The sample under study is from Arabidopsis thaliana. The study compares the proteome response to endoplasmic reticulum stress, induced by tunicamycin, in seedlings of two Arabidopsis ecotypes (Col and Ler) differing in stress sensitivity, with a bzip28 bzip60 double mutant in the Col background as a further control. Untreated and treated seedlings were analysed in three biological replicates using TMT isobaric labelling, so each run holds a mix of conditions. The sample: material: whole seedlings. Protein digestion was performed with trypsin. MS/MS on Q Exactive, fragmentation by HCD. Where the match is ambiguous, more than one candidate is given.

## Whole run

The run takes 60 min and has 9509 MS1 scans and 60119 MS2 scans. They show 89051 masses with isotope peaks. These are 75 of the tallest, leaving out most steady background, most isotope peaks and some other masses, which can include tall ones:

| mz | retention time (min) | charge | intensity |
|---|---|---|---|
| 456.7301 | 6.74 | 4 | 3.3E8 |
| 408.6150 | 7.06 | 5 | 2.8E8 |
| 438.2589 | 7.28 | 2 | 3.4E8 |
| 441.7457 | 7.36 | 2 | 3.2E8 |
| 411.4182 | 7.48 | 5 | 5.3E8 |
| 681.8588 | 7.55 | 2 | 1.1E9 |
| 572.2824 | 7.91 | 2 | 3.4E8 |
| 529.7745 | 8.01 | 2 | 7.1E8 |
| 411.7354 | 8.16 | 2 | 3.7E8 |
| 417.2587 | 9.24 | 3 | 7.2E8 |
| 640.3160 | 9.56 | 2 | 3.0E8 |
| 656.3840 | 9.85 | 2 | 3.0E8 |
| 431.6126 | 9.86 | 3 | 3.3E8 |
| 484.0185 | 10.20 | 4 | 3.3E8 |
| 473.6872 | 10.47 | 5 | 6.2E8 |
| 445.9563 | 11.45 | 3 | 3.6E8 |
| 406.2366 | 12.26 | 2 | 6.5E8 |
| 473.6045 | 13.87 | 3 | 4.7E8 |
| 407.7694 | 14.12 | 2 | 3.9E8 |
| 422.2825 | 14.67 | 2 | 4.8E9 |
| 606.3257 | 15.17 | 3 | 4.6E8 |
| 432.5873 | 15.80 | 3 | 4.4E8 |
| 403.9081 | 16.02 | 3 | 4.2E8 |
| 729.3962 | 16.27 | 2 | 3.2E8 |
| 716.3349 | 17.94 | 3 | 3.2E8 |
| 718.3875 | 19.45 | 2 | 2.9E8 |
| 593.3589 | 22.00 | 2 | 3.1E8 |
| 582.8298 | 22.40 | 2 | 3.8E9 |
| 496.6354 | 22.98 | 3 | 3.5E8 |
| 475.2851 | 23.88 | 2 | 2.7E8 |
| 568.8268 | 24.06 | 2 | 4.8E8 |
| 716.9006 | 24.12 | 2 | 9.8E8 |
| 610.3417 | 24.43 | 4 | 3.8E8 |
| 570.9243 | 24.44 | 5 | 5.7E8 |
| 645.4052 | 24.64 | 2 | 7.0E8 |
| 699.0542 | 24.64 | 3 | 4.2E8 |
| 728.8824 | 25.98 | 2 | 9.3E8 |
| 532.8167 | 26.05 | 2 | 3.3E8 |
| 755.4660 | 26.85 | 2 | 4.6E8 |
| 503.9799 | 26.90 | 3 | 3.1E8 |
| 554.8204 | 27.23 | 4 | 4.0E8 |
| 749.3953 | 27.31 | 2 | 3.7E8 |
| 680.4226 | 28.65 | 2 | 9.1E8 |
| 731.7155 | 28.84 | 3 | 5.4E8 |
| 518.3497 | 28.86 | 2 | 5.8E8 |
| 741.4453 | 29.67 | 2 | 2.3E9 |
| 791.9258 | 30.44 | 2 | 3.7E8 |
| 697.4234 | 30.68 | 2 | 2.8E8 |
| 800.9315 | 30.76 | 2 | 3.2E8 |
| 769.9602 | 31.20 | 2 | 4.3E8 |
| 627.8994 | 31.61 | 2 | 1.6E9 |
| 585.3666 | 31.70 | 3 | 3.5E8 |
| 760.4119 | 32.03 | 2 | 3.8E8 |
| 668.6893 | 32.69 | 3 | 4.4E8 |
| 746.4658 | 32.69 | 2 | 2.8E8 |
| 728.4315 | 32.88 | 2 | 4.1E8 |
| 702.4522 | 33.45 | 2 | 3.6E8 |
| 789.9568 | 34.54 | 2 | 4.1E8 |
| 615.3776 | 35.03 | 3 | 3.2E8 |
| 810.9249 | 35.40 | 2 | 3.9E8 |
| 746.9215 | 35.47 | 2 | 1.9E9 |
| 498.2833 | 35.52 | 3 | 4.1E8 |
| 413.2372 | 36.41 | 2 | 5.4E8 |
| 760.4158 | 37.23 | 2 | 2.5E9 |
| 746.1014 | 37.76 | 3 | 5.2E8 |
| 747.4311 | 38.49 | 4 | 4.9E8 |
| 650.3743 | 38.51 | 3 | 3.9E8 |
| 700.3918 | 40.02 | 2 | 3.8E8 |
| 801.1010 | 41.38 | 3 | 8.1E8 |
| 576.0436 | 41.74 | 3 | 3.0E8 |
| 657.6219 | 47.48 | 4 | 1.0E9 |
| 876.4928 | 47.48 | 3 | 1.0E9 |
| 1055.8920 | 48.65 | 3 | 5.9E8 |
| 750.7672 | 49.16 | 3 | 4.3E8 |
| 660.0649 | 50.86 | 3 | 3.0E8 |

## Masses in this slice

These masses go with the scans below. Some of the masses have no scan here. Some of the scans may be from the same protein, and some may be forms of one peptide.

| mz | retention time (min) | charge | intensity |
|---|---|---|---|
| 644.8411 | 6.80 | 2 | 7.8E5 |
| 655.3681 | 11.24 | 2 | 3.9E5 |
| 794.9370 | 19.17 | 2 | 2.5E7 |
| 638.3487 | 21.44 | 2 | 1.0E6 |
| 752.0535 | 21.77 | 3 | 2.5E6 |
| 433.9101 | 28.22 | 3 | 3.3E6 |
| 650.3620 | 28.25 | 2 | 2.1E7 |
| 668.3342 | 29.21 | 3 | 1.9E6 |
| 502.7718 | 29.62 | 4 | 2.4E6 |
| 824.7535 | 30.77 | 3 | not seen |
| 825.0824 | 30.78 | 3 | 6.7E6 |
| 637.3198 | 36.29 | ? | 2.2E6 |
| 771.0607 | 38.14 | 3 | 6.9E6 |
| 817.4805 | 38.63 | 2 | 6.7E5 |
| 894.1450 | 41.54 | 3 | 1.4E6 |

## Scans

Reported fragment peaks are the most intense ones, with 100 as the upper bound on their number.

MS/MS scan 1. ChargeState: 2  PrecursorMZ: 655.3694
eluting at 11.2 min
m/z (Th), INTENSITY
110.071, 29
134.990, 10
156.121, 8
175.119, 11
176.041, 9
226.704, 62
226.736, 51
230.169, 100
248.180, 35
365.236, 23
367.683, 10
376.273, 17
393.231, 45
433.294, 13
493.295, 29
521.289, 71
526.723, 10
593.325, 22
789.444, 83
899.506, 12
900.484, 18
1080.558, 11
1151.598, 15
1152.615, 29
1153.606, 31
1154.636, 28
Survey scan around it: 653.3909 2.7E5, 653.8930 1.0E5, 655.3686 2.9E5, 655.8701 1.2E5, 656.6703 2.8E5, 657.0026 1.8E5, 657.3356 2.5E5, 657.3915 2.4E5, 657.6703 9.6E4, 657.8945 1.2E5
Marked peaks: 376.273 y1 +K(tmt), 433.294 y2 +G, 593.325 y3 +C(cam), 789.444 y5 +PV, 393.231 b1 +(tmt)-Y, 521.289 b2 +Q, 900.484 y6-NH3, 365.236 a1, 493.295 a2, 230.169 cleaved tag
Candidates, best first:
- (tmt)-YQPVC(cam)GK(tmt) 0.95
From: Mitochondrial transcription termination factor family protein (AXX17_At3g40870, A0A178V6X8)

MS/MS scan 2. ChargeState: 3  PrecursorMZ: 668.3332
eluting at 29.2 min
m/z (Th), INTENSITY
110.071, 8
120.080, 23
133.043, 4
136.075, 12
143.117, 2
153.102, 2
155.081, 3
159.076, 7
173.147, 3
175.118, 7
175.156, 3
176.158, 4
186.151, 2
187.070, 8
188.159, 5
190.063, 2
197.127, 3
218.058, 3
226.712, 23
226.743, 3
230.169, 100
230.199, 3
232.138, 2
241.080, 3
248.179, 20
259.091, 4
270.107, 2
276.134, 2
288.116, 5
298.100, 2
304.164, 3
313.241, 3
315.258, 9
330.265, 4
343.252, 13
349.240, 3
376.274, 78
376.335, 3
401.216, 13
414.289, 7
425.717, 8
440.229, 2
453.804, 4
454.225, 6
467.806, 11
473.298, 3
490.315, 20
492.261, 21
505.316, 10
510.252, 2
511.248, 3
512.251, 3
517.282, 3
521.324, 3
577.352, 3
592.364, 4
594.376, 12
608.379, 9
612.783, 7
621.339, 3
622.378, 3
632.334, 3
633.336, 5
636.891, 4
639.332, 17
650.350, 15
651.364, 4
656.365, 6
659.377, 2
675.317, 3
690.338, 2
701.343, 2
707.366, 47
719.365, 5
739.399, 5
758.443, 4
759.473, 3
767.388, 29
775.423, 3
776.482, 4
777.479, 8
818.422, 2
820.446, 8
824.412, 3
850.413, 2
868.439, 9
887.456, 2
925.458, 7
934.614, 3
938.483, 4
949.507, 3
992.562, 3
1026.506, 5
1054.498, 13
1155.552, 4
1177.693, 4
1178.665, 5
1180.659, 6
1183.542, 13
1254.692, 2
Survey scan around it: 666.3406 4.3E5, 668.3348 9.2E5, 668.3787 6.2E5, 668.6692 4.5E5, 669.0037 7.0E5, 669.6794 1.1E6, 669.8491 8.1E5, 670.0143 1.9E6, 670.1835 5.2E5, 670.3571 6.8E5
Marked peaks: 376.274 y1 +K(tmt), 490.315 y2 +N, 650.350 y3 +C(cam), 707.366 y4 +G, 820.446 y5 +I, 492.261 b2 +(tmt)-FD, 639.332 b3 +F, 767.388 b4 +Q, 868.439 b5 +T, 925.458 b6 +G, 1054.498 b7 +E, 1183.542 b8 +E, 632.334 y3-H2O, 690.338 y4-NH3, 349.240 a1, 739.399 a4, 1026.506 a7, 1155.552 a8, 270.107 int. TGE-H2O, 288.116 int. TGE, 120.080 imm(F), 133.043 imm(C(cam)), 230.169 cleaved tag, 651.364 y3 isotope
Candidates, best first:
- (tmt)-FDFQTGEEIGC(cam)NK(tmt) 0.99
From: Serine-threonine kinase receptor-associated protein (XIW1, Q9XI22)

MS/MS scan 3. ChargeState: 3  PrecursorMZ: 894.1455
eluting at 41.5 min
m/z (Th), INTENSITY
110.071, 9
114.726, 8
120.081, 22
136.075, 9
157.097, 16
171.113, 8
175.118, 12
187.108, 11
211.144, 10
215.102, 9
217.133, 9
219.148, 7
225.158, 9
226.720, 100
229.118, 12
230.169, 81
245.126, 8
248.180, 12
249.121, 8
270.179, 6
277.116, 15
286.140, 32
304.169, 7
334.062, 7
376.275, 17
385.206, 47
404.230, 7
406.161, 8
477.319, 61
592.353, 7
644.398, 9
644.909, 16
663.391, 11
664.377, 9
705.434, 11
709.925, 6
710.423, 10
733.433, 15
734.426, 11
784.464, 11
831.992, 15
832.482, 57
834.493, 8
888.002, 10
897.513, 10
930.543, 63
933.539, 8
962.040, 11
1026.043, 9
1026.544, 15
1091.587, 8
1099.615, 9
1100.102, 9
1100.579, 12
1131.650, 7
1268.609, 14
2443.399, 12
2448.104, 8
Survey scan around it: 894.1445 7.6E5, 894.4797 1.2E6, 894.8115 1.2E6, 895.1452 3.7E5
Marked peaks: 376.275 y1 +K(tmt), 477.319 y2 +T, 592.353 y3 +D, 663.391 y4 +A, 930.543 y7 +PGL, 644.398 y8++ +K(tmt), 709.925 y9++ +M, 831.992 y11++ +PF, 157.097 b2 +VG, 270.179 b3 +L, 385.206 b4 +D, 230.169 y2-H2O++, 888.002 y12-NH3++, 286.140 int. GLD, 406.161 int. FEE, 733.433 int. PFMK(tmt), 120.081 imm(F), 710.423 y9++ isotope, 734.426 int. PFMK(tmt) isotope
Candidates, best first:
- VGLDVFEEEPFMK(tmt)PGLADTK(tmt) 0.99
From: Glycerate dehydrogenase HPR, peroxisomal (HPR, Q9C9W5)

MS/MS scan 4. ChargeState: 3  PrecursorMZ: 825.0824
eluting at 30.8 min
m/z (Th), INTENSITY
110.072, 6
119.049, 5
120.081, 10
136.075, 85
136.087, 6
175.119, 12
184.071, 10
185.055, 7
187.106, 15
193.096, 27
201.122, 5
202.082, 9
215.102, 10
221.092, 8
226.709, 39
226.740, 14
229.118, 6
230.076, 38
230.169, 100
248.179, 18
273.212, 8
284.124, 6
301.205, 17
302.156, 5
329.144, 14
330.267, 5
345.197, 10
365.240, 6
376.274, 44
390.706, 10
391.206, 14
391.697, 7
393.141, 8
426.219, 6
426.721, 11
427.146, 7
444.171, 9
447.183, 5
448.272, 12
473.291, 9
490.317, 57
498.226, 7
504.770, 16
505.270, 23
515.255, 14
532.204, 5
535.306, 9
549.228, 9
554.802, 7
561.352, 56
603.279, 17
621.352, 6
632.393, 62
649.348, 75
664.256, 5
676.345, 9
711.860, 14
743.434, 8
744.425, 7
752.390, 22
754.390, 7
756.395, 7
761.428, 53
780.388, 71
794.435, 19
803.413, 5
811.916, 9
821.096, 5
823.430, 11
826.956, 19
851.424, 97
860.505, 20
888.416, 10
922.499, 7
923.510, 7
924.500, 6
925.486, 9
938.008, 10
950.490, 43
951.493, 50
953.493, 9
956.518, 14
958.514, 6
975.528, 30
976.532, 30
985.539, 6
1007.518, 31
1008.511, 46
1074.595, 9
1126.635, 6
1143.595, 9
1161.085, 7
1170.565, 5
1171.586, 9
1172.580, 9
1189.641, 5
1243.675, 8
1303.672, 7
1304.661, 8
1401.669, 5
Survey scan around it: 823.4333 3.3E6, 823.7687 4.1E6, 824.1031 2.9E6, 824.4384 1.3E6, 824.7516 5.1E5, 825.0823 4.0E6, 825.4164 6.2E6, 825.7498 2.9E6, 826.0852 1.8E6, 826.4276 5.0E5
Marked peaks: 376.274 y1 +K(tmt), 490.317 y2 +N, 561.352 y3 +A, 632.393 y4 +A, 761.428 y5 +E, 860.505 y6 +V, 975.528 y7 +D, 1074.595 y8 +V, 1189.641 y9 +N(deam), 1303.672 y10 +N, 811.916 y13++ +VGY, 301.205 b1 +(tmt)-A, 448.272 b2 +F, 535.306 b3 +S, 649.348 b4 +N, 780.388 b5 +M, 851.424 b6 +A, 950.490 b7 +V, 1007.518 b8 +G, 1170.565 b9 +Y, 473.291 y2-NH3, 743.434 y5-H2O, 958.514 y7-NH3, 1172.580 y9-NH3, 803.413 y13-NH3++, 273.212 a1, 621.352 a4, 752.390 a5, 823.430 a6, 922.499 a7, 184.071 int. SN-H2O, 187.106 int. N(deam)V-CO, 193.096 int. GY-CO, 201.122 int. VE-CO, 202.082 int. SN, 215.102 int. N(deam)V, 221.092 int. GY, 229.118 int. VE, 230.076 int. NN(deam), 302.156 int. MAV, 329.144 int. NN(deam)V, 393.141 int. YNN(deam), 444.171 int. NN(deam)VD, 120.081 imm(F), 136.075 imm(Y), 230.169 cleaved tag, 744.425 y5-H2O isotope, 923.510 a7 isotope, 924.500 a7 2nd isotope, 951.493 b7 isotope, 976.532 y7 isotope, 1304.661 y10 isotope
Candidates, best first:
- (tmt)-AFSNMAVGYNN(deam)VDVEAANK(tmt) 0.55
- (tmt)-AFSNMAVGYN(deam)NVDVEAANK(tmt) 0.40
Positional isomers that this scan does not fully resolve.
From: Glycerate dehydrogenase HPR, peroxisomal (HPR, Q9C9W5)

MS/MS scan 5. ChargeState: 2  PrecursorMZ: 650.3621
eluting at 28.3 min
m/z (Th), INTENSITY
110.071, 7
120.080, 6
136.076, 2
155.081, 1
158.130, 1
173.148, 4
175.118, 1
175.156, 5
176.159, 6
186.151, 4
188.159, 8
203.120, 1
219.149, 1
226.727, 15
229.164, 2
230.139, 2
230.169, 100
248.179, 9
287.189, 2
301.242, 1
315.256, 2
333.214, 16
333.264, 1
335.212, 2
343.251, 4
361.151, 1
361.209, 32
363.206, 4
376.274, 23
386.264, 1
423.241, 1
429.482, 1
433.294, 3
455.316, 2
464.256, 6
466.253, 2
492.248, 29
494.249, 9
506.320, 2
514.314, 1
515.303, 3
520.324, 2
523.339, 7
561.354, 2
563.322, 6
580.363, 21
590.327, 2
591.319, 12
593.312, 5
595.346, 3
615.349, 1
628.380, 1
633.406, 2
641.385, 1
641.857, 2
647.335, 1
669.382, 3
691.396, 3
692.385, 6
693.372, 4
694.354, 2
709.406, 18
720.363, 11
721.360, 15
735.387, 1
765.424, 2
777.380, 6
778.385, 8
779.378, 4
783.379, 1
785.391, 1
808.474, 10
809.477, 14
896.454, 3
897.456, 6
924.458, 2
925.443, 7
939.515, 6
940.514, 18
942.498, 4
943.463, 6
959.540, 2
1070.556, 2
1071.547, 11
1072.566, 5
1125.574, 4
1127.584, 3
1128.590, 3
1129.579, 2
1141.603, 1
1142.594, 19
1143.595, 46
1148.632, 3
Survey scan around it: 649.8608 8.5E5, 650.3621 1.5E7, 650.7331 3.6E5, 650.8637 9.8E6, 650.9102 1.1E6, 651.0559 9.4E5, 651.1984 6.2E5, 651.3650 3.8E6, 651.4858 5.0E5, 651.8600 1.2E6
Marked peaks: 376.274 y1 +K(tmt), 523.339 y2 +F, 580.363 y3 +G, 709.406 y4 +E, 808.474 y5 +V, 939.515 y6 +M, 361.209 b1 +(tmt)-M, 492.248 b2 +M, 591.319 b3 +V, 720.363 b4 +E, 777.380 b5 +G, 924.458 b6 +F, 506.320 y2-NH3, 691.396 y4-H2O, 692.385 y4-NH3, 333.214 a1, 464.256 a2, 563.322 a3, 896.454 a6, 120.080 imm(F), 230.169 cleaved tag
Candidates, best first:
- (tmt)-MMVEGFK(tmt) 0.99
From: Glycerate dehydrogenase HPR, peroxisomal (HPR, Q9C9W5)

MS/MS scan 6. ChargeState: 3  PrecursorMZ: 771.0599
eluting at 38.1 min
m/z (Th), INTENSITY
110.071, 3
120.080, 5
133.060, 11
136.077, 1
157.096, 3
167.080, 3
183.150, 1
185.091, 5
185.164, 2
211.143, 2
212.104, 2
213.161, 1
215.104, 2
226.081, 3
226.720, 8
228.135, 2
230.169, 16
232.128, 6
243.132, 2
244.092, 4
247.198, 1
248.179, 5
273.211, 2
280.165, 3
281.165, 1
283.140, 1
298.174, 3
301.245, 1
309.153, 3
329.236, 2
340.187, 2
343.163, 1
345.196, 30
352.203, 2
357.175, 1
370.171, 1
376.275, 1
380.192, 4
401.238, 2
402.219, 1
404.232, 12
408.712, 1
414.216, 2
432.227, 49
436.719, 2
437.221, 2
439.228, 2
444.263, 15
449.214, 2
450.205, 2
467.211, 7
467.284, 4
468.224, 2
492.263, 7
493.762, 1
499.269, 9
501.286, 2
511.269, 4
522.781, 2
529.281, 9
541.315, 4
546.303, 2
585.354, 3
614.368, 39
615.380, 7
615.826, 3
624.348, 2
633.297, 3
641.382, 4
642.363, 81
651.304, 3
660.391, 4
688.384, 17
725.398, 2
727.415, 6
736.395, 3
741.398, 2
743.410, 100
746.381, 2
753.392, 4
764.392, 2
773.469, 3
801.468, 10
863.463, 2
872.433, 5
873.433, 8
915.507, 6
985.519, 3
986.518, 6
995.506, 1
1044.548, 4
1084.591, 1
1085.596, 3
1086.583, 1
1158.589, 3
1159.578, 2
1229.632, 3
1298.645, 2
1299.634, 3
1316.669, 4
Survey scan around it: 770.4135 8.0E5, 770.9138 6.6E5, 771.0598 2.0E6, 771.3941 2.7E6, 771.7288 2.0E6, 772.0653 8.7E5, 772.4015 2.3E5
Marked peaks: 133.060 y1 +N, 232.128 y2 +V, 995.506 y10, 329.236 b1 +(tmt)-V, 444.263 b2 +D, 541.315 b3 +P, 688.384 b4 +F, 801.468 b5 +L, 915.507 b6 +N, 1044.548 b7 +E, 1158.589 b8 +N, 1229.632 b9 +A, 1316.669 b10 +S, 215.104 y2-NH3, 1298.645 b10-H2O, 1299.634 b10-NH3, 301.245 a1, 660.391 a4, 773.469 a5, 120.080 imm(F), 230.169 cleaved tag, 1159.578 b8 isotope
Candidates, best first:
- (tmt)-VDPFLNENASPPNASPSIVN 0.99
From: Glycerate dehydrogenase HPR, peroxisomal (HPR, Q9C9W5)

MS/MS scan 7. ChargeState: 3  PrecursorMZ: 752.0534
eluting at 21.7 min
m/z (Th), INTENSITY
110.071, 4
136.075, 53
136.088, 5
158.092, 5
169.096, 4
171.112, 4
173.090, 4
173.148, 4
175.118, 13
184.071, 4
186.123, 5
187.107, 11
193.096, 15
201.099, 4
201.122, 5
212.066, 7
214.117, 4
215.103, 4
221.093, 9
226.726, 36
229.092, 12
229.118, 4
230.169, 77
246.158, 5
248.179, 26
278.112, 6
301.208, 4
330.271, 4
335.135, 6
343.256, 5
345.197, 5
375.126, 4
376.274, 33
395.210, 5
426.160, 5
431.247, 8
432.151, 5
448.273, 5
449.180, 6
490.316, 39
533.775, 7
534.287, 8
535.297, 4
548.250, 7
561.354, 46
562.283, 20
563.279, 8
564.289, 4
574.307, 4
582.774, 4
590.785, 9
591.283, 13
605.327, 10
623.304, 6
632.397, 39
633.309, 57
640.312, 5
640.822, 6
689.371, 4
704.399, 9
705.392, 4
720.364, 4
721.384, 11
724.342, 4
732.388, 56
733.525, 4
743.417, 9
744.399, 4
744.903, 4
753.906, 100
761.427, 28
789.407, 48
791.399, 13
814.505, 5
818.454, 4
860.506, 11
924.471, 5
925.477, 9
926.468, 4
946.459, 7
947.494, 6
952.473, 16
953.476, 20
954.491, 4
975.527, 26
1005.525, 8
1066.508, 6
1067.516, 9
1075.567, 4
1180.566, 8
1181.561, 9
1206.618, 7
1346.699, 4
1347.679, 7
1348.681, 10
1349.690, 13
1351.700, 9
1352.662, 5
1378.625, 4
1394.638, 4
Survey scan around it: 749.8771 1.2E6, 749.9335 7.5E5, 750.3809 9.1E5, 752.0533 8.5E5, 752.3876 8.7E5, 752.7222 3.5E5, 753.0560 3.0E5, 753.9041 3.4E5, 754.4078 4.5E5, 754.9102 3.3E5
Marked peaks: 376.274 y1 +K(tmt), 490.316 y2 +N, 561.354 y3 +A, 632.397 y4 +A, 761.427 y5 +E, 860.506 y6 +V, 975.527 y7 +D, 431.247 b2 +(tmt)-SN, 562.283 b3 +M, 633.309 b4 +A, 732.388 b5 +V, 789.407 b6 +G, 952.473 b7 +Y, 1066.508 b8 +N, 1180.566 b9 +N, 1394.638 b11 +VD, 743.417 y5-H2O, 744.399 y5-NH3, 534.287 a3, 605.327 a4, 704.399 a5, 924.471 a7, 171.112 int. AV, 186.123 int. NV-CO, 187.107 int. VD-CO, 193.096 int. GY-CO, 201.099 int. NN-CO, 201.122 int. VE-CO, 214.117 int. NV, 215.103 int. VD, 221.093 int. GY, 229.092 int. NN, 229.118 int. VE, 278.112 int. YN, 335.135 int. GYN, 449.180 int. GYNN, 136.075 imm(Y), 230.169 cleaved tag, 535.297 a3 isotope, 563.279 b3 isotope, 564.289 b3 2nd isotope, 705.392 a5 isotope, 1181.561 b9 isotope
Candidates, best first:
- (tmt)-SNMAVGYNNVDVEAANK(tmt) 0.99
From: Glycerate dehydrogenase HPR, peroxisomal (HPR, Q9C9W5)

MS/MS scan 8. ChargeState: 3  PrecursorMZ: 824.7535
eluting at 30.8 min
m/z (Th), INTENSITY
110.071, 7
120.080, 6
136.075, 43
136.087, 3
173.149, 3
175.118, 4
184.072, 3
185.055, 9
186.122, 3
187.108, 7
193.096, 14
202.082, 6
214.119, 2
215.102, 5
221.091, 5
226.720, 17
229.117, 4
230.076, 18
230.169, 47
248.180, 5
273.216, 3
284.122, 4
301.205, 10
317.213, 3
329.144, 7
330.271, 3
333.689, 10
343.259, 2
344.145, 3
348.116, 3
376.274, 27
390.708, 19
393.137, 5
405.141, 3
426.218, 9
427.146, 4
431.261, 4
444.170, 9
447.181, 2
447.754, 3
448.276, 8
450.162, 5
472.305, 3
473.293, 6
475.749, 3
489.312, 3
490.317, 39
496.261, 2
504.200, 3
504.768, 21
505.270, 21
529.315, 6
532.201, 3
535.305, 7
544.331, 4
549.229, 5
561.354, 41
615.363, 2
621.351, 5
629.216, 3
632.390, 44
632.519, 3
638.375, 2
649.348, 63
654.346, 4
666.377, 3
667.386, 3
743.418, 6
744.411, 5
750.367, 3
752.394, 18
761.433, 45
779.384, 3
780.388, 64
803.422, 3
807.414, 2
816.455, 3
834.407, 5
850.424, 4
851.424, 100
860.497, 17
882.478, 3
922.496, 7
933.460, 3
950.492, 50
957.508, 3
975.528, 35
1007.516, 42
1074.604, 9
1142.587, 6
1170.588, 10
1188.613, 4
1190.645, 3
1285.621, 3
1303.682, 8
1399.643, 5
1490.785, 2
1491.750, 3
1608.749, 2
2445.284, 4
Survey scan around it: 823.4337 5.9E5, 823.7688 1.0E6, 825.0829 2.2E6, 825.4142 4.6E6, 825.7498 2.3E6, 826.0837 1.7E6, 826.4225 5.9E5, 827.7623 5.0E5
Against scan 7, this peptide measures about 218.10 Da heavier. Recurring here: scan 7's y1, y2, y3, y4, y5, y6 and y7. Moved by the same mass: scan 7's b2 to 649.348 (b4 here), b3 to 780.388 (b5 here), b4 to 851.424 (b6 here), b5 to 950.492 (b7 here), b6 to 1007.516 (b8 here).
Marked peaks: 376.274 y1 +K(tmt), 490.317 y2 +N, 561.354 y3 +A, 632.390 y4 +A, 761.433 y5 +E, 860.497 y6 +V, 975.528 y7 +D, 1074.604 y8 +V, 301.205 b1 +(tmt)-A, 448.276 b2 +F, 535.305 b3 +S, 649.348 b4 +N, 780.388 b5 +M, 851.424 b6 +A, 950.492 b7 +V, 1007.516 b8 +G, 472.305 y2-H2O, 473.293 y2-NH3, 544.331 y3-NH3, 615.363 y4-NH3, 743.418 y5-H2O, 744.411 y5-NH3, 957.508 y7-H2O, 933.460 b7-NH3, 621.351 a4, 752.394 a5, 922.496 a7, 184.072 int. SN-H2O, 186.122 int. NV-CO, 187.108 int. VD-CO, 193.096 int. GY-CO, 202.082 int. SN, 214.119 int. NV, 215.102 int. VD, 221.091 int. GY, 229.117 int. VE, 329.144 int. NVD, 344.145 int. DVE, 120.080 imm(F), 136.075 imm(Y), 230.169 cleaved tag
Candidates, best first:
- (tmt)-AFSNMAVGYNNVDVEAANK(tmt) 0.99
From: Glycerate dehydrogenase HPR, peroxisomal (HPR, Q9C9W5)

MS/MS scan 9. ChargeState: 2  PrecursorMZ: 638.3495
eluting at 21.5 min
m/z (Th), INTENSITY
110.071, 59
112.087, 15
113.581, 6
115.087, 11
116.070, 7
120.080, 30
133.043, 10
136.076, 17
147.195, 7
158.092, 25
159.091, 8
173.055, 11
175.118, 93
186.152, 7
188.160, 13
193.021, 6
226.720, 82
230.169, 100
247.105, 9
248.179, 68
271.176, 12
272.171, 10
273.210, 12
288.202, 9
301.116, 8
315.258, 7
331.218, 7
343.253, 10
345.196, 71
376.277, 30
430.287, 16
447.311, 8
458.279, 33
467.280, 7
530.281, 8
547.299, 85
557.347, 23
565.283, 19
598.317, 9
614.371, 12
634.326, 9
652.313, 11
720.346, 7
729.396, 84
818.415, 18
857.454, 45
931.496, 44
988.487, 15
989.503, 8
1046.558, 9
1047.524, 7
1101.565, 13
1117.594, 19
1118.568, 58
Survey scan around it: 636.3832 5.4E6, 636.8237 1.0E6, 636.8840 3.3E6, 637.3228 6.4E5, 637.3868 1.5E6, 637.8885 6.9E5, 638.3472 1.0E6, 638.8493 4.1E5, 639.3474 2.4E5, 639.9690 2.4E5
Marked peaks: 175.118 y1 +R, 288.202 y2 +L, 547.299 y4 +QM, 818.415 y7 +VGD, 931.496 y8 +I, 345.196 b1 +(tmt)-D, 458.279 b2 +I, 557.347 b3 +V, 614.371 b4 +G, 729.396 b5 +D, 857.454 b6 +Q, 988.487 b7 +M, 1101.565 b8 +L, 158.092 y1-NH3, 271.176 y2-NH3, 430.287 a2, 173.055 int. GD, 301.116 int. GDQ, 112.087 imm(R-NH3), 230.169 cleaved tag, 989.503 b7 isotope
Candidates, best first:
- (tmt)-DIVGDQMLR 0.99
From: Transcription initiation factor TFIID subunit 4b (TAF4B, F4K4L7)

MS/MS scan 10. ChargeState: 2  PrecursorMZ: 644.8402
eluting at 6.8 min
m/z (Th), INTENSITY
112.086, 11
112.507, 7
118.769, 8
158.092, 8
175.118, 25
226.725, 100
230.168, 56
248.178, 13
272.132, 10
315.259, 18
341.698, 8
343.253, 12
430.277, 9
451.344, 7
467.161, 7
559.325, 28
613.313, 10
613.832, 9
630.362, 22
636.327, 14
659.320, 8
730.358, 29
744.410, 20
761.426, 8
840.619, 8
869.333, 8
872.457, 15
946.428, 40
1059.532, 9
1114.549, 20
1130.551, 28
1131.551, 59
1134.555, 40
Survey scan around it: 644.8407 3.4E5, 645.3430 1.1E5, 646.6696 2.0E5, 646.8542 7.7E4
Marked peaks: 175.118 y1 +R, 659.320 y5, 730.358 y6 +A, 946.428 y8 +SE, 343.253 b1 +(tmt)-L, 430.277 b2 +S, 559.325 b3 +E, 630.362 b4 +A, 744.410 b5 +N, 872.457 b6 +Q, 1114.549 b8 +QN, 158.092 y1-NH3, 272.132 y2-NH3, 315.259 a1, 636.327 precursor-NH3++, 112.086 imm(R-NH3), 230.168 cleaved tag
Candidates, best first:
- (tmt)-LSEANQQNR 0.99
From: Protein PTST, chloroplastic (PTST, Q94AX2)

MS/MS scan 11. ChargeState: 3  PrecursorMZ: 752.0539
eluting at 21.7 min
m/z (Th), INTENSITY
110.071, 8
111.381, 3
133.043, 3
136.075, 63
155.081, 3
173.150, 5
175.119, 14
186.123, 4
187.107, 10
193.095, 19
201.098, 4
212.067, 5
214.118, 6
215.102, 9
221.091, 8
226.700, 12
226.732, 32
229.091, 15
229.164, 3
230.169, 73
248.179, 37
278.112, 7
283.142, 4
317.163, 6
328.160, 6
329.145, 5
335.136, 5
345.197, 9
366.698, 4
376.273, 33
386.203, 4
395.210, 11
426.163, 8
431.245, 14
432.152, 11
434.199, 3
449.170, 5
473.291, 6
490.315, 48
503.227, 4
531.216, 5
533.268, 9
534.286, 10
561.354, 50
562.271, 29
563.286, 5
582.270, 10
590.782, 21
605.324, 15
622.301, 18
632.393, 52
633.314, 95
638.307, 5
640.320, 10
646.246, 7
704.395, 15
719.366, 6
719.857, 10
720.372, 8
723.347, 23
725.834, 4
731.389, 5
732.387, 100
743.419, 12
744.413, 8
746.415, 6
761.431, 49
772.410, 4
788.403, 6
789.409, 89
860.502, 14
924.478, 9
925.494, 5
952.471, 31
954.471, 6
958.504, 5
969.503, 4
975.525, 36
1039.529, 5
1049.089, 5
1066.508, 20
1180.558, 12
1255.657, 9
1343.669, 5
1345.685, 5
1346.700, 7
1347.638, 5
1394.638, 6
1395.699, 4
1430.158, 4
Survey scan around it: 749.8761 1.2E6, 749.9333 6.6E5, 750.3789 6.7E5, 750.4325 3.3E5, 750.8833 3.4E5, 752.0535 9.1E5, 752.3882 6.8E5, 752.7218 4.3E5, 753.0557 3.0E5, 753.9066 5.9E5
The same precursor as scan 7 and at about the same time. The peaks in common include scan 7's b11, y1, y2, y3, y4, y5, y6 and y7.
Marked peaks: 376.273 y1 +K(tmt), 490.315 y2 +N, 561.354 y3 +A, 632.393 y4 +A, 761.431 y5 +E, 860.502 y6 +V, 975.525 y7 +D, 431.245 b2 +(tmt)-SN, 633.314 b4 +MA, 732.387 b5 +V, 789.409 b6 +G, 952.471 b7 +Y, 1066.508 b8 +N, 1180.558 b9 +N, 1394.638 b11 +VD, 473.291 y2-NH3, 743.419 y5-H2O, 744.413 y5-NH3, 958.504 y7-NH3, 534.286 a3, 605.324 a4, 704.395 a5, 924.478 a7, 186.123 int. NV-CO, 187.107 int. VD-CO, 193.095 int. GY-CO, 201.098 int. NN-CO, 214.118 int. NV, 215.102 int. VD, 221.091 int. GY, 229.091 int. NN, 278.112 int. YN, 328.160 int. NNV, 329.145 int. NVD, 335.136 int. GYN, 434.199 int. VGYN, 449.170 int. GYNN, 136.075 imm(Y), 230.169 cleaved tag, 925.494 a7 isotope
Candidates, best first:
- (tmt)-SNMAVGYNNVDVEAANK(tmt) 0.99
From: Glycerate dehydrogenase HPR, peroxisomal (HPR, Q9C9W5)

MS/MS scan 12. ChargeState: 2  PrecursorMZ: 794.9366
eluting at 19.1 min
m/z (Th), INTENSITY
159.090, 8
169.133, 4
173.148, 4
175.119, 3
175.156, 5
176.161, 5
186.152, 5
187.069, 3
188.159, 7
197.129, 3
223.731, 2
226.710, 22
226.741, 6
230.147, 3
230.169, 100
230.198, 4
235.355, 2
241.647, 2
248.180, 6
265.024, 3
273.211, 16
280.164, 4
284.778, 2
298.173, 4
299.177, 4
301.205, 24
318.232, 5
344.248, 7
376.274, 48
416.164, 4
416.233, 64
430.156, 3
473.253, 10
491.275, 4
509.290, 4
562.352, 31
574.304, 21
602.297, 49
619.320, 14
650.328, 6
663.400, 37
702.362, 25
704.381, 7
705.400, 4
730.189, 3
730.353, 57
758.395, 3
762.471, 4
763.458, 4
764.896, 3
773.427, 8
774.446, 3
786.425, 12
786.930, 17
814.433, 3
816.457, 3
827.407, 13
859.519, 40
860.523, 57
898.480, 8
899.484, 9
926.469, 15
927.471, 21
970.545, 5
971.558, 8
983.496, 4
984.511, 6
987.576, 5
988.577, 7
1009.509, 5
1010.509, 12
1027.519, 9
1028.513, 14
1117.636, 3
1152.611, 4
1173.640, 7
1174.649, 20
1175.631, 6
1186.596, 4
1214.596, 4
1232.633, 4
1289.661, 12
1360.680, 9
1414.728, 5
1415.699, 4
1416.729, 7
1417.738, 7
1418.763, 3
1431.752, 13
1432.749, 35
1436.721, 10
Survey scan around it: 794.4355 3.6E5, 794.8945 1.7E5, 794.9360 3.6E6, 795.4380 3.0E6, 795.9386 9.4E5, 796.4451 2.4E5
Marked peaks: 376.274 y1 +K(tmt), 562.352 y2 +W, 663.400 y3 +T, 762.471 y4 +V, 859.519 y5 +P, 987.576 y6 +Q, 1173.640 y8 +GE, 301.205 b1 +(tmt)-A, 416.233 b2 +N(deam), 473.253 b3 +G, 602.297 b4 +E, 730.353 b5 +Q, 827.407 b6 +P, 926.469 b7 +V, 1027.519 b8 +T, 970.545 y6-NH3, 1009.509 b8-H2O, 273.211 a1, 574.304 a4, 702.362 a5, 898.480 a7, 786.425 precursor-NH3++, 169.133 int. PV-CO, 187.069 int. GE, 197.129 int. PV, 280.164 int. PVT-H2O, 298.173 int. PVT, 430.156 int. N(deam)GEQ, 159.090 imm(W), 230.169 cleaved tag, 786.930 precursor-NH3++ isotope
Candidates, best first:
- (tmt)-AN(deam)GEQPVTWK(tmt) 0.99
From: Glycerate dehydrogenase HPR, peroxisomal (HPR, Q9C9W5)

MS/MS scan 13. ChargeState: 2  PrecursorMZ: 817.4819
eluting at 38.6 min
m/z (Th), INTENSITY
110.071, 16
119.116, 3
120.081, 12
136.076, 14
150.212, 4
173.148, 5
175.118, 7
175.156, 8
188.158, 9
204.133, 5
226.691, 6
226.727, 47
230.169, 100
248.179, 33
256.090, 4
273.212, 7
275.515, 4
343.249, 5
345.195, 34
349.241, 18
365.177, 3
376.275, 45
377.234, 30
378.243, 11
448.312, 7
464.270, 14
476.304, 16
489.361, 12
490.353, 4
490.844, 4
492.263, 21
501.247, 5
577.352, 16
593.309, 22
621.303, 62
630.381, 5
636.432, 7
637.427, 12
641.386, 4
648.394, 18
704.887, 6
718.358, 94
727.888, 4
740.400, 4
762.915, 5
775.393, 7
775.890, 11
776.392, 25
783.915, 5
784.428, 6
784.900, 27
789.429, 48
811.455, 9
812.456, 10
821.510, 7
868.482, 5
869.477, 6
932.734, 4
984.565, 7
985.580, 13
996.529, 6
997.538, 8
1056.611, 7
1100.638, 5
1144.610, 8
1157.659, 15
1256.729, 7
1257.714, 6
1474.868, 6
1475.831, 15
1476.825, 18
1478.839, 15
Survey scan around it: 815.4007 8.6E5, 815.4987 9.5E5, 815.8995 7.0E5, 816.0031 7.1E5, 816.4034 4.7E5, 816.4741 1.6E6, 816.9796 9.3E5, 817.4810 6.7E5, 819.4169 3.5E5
Marked peaks: 376.275 y1 +K(tmt), 489.361 y2 +L, 636.432 y3 +F, 821.510 y5 +GQ, 984.565 y6 +Y, 377.234 b1 +(tmt)-F, 476.304 b2 +V, 577.352 b3 +T, 648.394 b4 +A, 811.455 b5 +Y, 868.482 b6 +G, 996.529 b7 +Q, 1256.729 b9 +FL, 630.381 b4-H2O, 349.241 a1, 448.312 a2, 120.081 imm(F), 136.076 imm(Y), 230.169 cleaved tag, 378.243 b1 isotope, 637.427 y3 isotope, 812.456 b5 isotope, 869.477 b6 isotope, 985.580 y6 isotope, 997.538 b7 isotope, 1257.714 b9 isotope
Candidates, best first:
- (tmt)-FVTAYGQFLK(tmt) selected as M+2 0.98
From: Glycerate dehydrogenase HPR, peroxisomal (HPR, Q9C9W5)

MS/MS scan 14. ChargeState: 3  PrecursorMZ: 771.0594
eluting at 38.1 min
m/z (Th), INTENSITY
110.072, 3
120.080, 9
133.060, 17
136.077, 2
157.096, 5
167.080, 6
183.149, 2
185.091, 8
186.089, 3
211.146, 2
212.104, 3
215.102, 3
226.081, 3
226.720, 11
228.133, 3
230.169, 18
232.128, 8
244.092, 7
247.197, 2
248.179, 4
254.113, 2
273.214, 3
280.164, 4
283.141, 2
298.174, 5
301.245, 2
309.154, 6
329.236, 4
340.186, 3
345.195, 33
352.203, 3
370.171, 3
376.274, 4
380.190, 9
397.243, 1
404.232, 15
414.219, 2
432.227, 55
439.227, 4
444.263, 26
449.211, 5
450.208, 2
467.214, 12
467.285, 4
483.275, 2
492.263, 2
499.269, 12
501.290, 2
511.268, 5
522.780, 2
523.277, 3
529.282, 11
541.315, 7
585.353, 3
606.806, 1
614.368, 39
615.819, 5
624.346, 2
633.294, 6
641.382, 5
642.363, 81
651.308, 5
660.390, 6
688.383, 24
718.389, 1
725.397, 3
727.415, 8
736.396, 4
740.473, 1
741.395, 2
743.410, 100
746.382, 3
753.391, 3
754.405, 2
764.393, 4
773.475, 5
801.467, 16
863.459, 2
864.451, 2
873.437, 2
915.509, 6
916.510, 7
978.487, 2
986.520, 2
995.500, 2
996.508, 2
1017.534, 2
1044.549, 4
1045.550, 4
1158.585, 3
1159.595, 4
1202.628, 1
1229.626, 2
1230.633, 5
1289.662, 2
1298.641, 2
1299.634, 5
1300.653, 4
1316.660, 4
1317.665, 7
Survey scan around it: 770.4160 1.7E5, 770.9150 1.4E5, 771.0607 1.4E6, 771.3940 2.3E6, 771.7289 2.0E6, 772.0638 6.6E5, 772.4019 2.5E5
The same precursor as scan 6 and at about the same time. Shared peaks include that scan's b6, b7, b8, b9, b10, y1, y2 and y10.
Marked peaks: 133.060 y1 +N, 232.128 y2 +V, 995.500 y10, 329.236 b1 +(tmt)-V, 444.263 b2 +D, 541.315 b3 +P, 688.383 b4 +F, 801.467 b5 +L, 915.509 b6 +N, 1044.549 b7 +E, 1158.585 b8 +N, 1229.626 b9 +A, 1316.660 b10 +S, 215.102 y2-NH3, 978.487 y10-NH3, 1298.641 b10-H2O, 1299.634 b10-NH3, 301.245 a1, 660.390 a4, 773.475 a5, 280.164 int. PSI-H2O, 283.141 int. PNA, 298.174 int. PSI, 309.154 int. PPN, 370.171 int. NASP, 380.190 int. PPNA, 397.243 int. PSIV, 120.080 imm(F), 230.169 cleaved tag, 996.508 y10 isotope, 1045.550 b7 isotope, 1159.595 b8 isotope, 1300.653 b10-NH3 isotope
Candidates, best first:
- (tmt)-VDPFLNENASPPNASPSIVN 0.99
From: Glycerate dehydrogenase HPR, peroxisomal (HPR, Q9C9W5)

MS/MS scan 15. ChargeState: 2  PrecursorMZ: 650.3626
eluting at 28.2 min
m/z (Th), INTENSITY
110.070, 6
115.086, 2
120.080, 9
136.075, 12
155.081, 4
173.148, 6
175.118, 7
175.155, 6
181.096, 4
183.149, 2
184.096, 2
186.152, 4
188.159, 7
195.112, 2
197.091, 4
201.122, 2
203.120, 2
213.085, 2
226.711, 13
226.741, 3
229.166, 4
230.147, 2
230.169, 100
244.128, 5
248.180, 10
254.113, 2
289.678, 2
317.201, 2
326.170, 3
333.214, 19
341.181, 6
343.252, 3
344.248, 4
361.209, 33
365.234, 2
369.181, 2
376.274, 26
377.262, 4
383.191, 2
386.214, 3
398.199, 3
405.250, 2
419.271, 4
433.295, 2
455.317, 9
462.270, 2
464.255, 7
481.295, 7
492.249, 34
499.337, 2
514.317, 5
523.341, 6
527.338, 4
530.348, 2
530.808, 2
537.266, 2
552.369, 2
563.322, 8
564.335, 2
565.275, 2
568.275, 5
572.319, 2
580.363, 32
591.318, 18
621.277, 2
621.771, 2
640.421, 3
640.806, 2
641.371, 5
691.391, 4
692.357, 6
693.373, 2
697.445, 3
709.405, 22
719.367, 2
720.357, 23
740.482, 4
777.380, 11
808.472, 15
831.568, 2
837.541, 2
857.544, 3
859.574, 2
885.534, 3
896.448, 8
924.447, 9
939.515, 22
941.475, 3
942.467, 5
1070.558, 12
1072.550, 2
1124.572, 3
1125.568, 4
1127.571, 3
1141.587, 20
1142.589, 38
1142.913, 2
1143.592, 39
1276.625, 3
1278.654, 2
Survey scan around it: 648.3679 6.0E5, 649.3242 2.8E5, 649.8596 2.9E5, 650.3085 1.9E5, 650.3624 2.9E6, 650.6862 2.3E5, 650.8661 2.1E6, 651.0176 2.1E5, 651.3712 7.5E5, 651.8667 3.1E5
Same precursor as scan 5 and at about the same time. The peaks in common include scan 5's b5, b6, y1, y2, y3, y4, y5 and y6.
Marked peaks: 376.274 y1 +K(tmt), 523.341 y2 +F, 580.363 y3 +G, 709.405 y4 +E, 808.472 y5 +V, 939.515 y6 +M, 361.209 b1 +(tmt)-M, 492.249 b2 +M, 591.318 b3 +V, 720.357 b4 +E, 777.380 b5 +G, 924.447 b6 +F, 691.391 y4-H2O, 333.214 a1, 464.255 a2, 563.322 a3, 692.357 a4, 896.448 a6, 120.080 imm(F), 230.169 cleaved tag, 564.335 a3 isotope
Candidates, best first:
- (tmt)-MMVEGFK(tmt) 0.99
From: Glycerate dehydrogenase HPR, peroxisomal (HPR, Q9C9W5)

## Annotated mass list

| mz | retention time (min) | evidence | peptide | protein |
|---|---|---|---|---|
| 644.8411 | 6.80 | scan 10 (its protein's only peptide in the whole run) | (tmt)-LSEANQQNR | PTST (rests on one peptide) |
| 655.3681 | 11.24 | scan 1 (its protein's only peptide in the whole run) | (tmt)-YQPVC(cam)GK(tmt) | Mitochondrial transcription termination factor family protein (A0A178V6X8) (rests on one peptide) |
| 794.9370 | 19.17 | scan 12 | (tmt)-AN(deam)GEQPVTWK(tmt) | HPR |
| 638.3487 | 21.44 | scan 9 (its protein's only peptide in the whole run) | (tmt)-DIVGDQMLR | TAF4B (rests on one peptide) |
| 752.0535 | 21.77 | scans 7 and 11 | (tmt)-SNMAVGYNNVDVEAANK(tmt) | HPR |
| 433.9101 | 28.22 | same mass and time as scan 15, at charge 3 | (tmt)-MMVEGFK(tmt) | HPR |
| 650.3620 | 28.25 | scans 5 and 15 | (tmt)-MMVEGFK(tmt) | HPR |
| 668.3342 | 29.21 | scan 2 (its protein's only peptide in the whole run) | (tmt)-FDFQTGEEIGC(cam)NK(tmt) | XIW1 (rests on one peptide) |
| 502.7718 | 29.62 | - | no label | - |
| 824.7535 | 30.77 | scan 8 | (tmt)-AFSNMAVGYNNVDVEAANK(tmt) | HPR |
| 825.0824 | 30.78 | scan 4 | (tmt)-AFSNMAVGYNN(deam)VDVEAANK(tmt) (site uncertain) | HPR |
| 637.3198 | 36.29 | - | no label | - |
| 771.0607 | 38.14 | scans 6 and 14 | (tmt)-VDPFLNENASPPNASPSIVN | HPR |
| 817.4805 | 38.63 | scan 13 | (tmt)-FVTAYGQFLK(tmt) selected as M+2 | HPR |
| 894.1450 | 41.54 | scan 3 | VGLDVFEEEPFMK(tmt)PGLADTK(tmt) | HPR |

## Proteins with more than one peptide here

- Scans 3, 4, 5, 6, 7, 8, 11, 12, 13, 14 and 15: 7 peptides of Glycerate dehydrogenase HPR, peroxisomal (HPR, Q9C9W5). These scans cover residues 89-107, 183-189, 206-225, 294-313 and 356-375 of its 386 residues.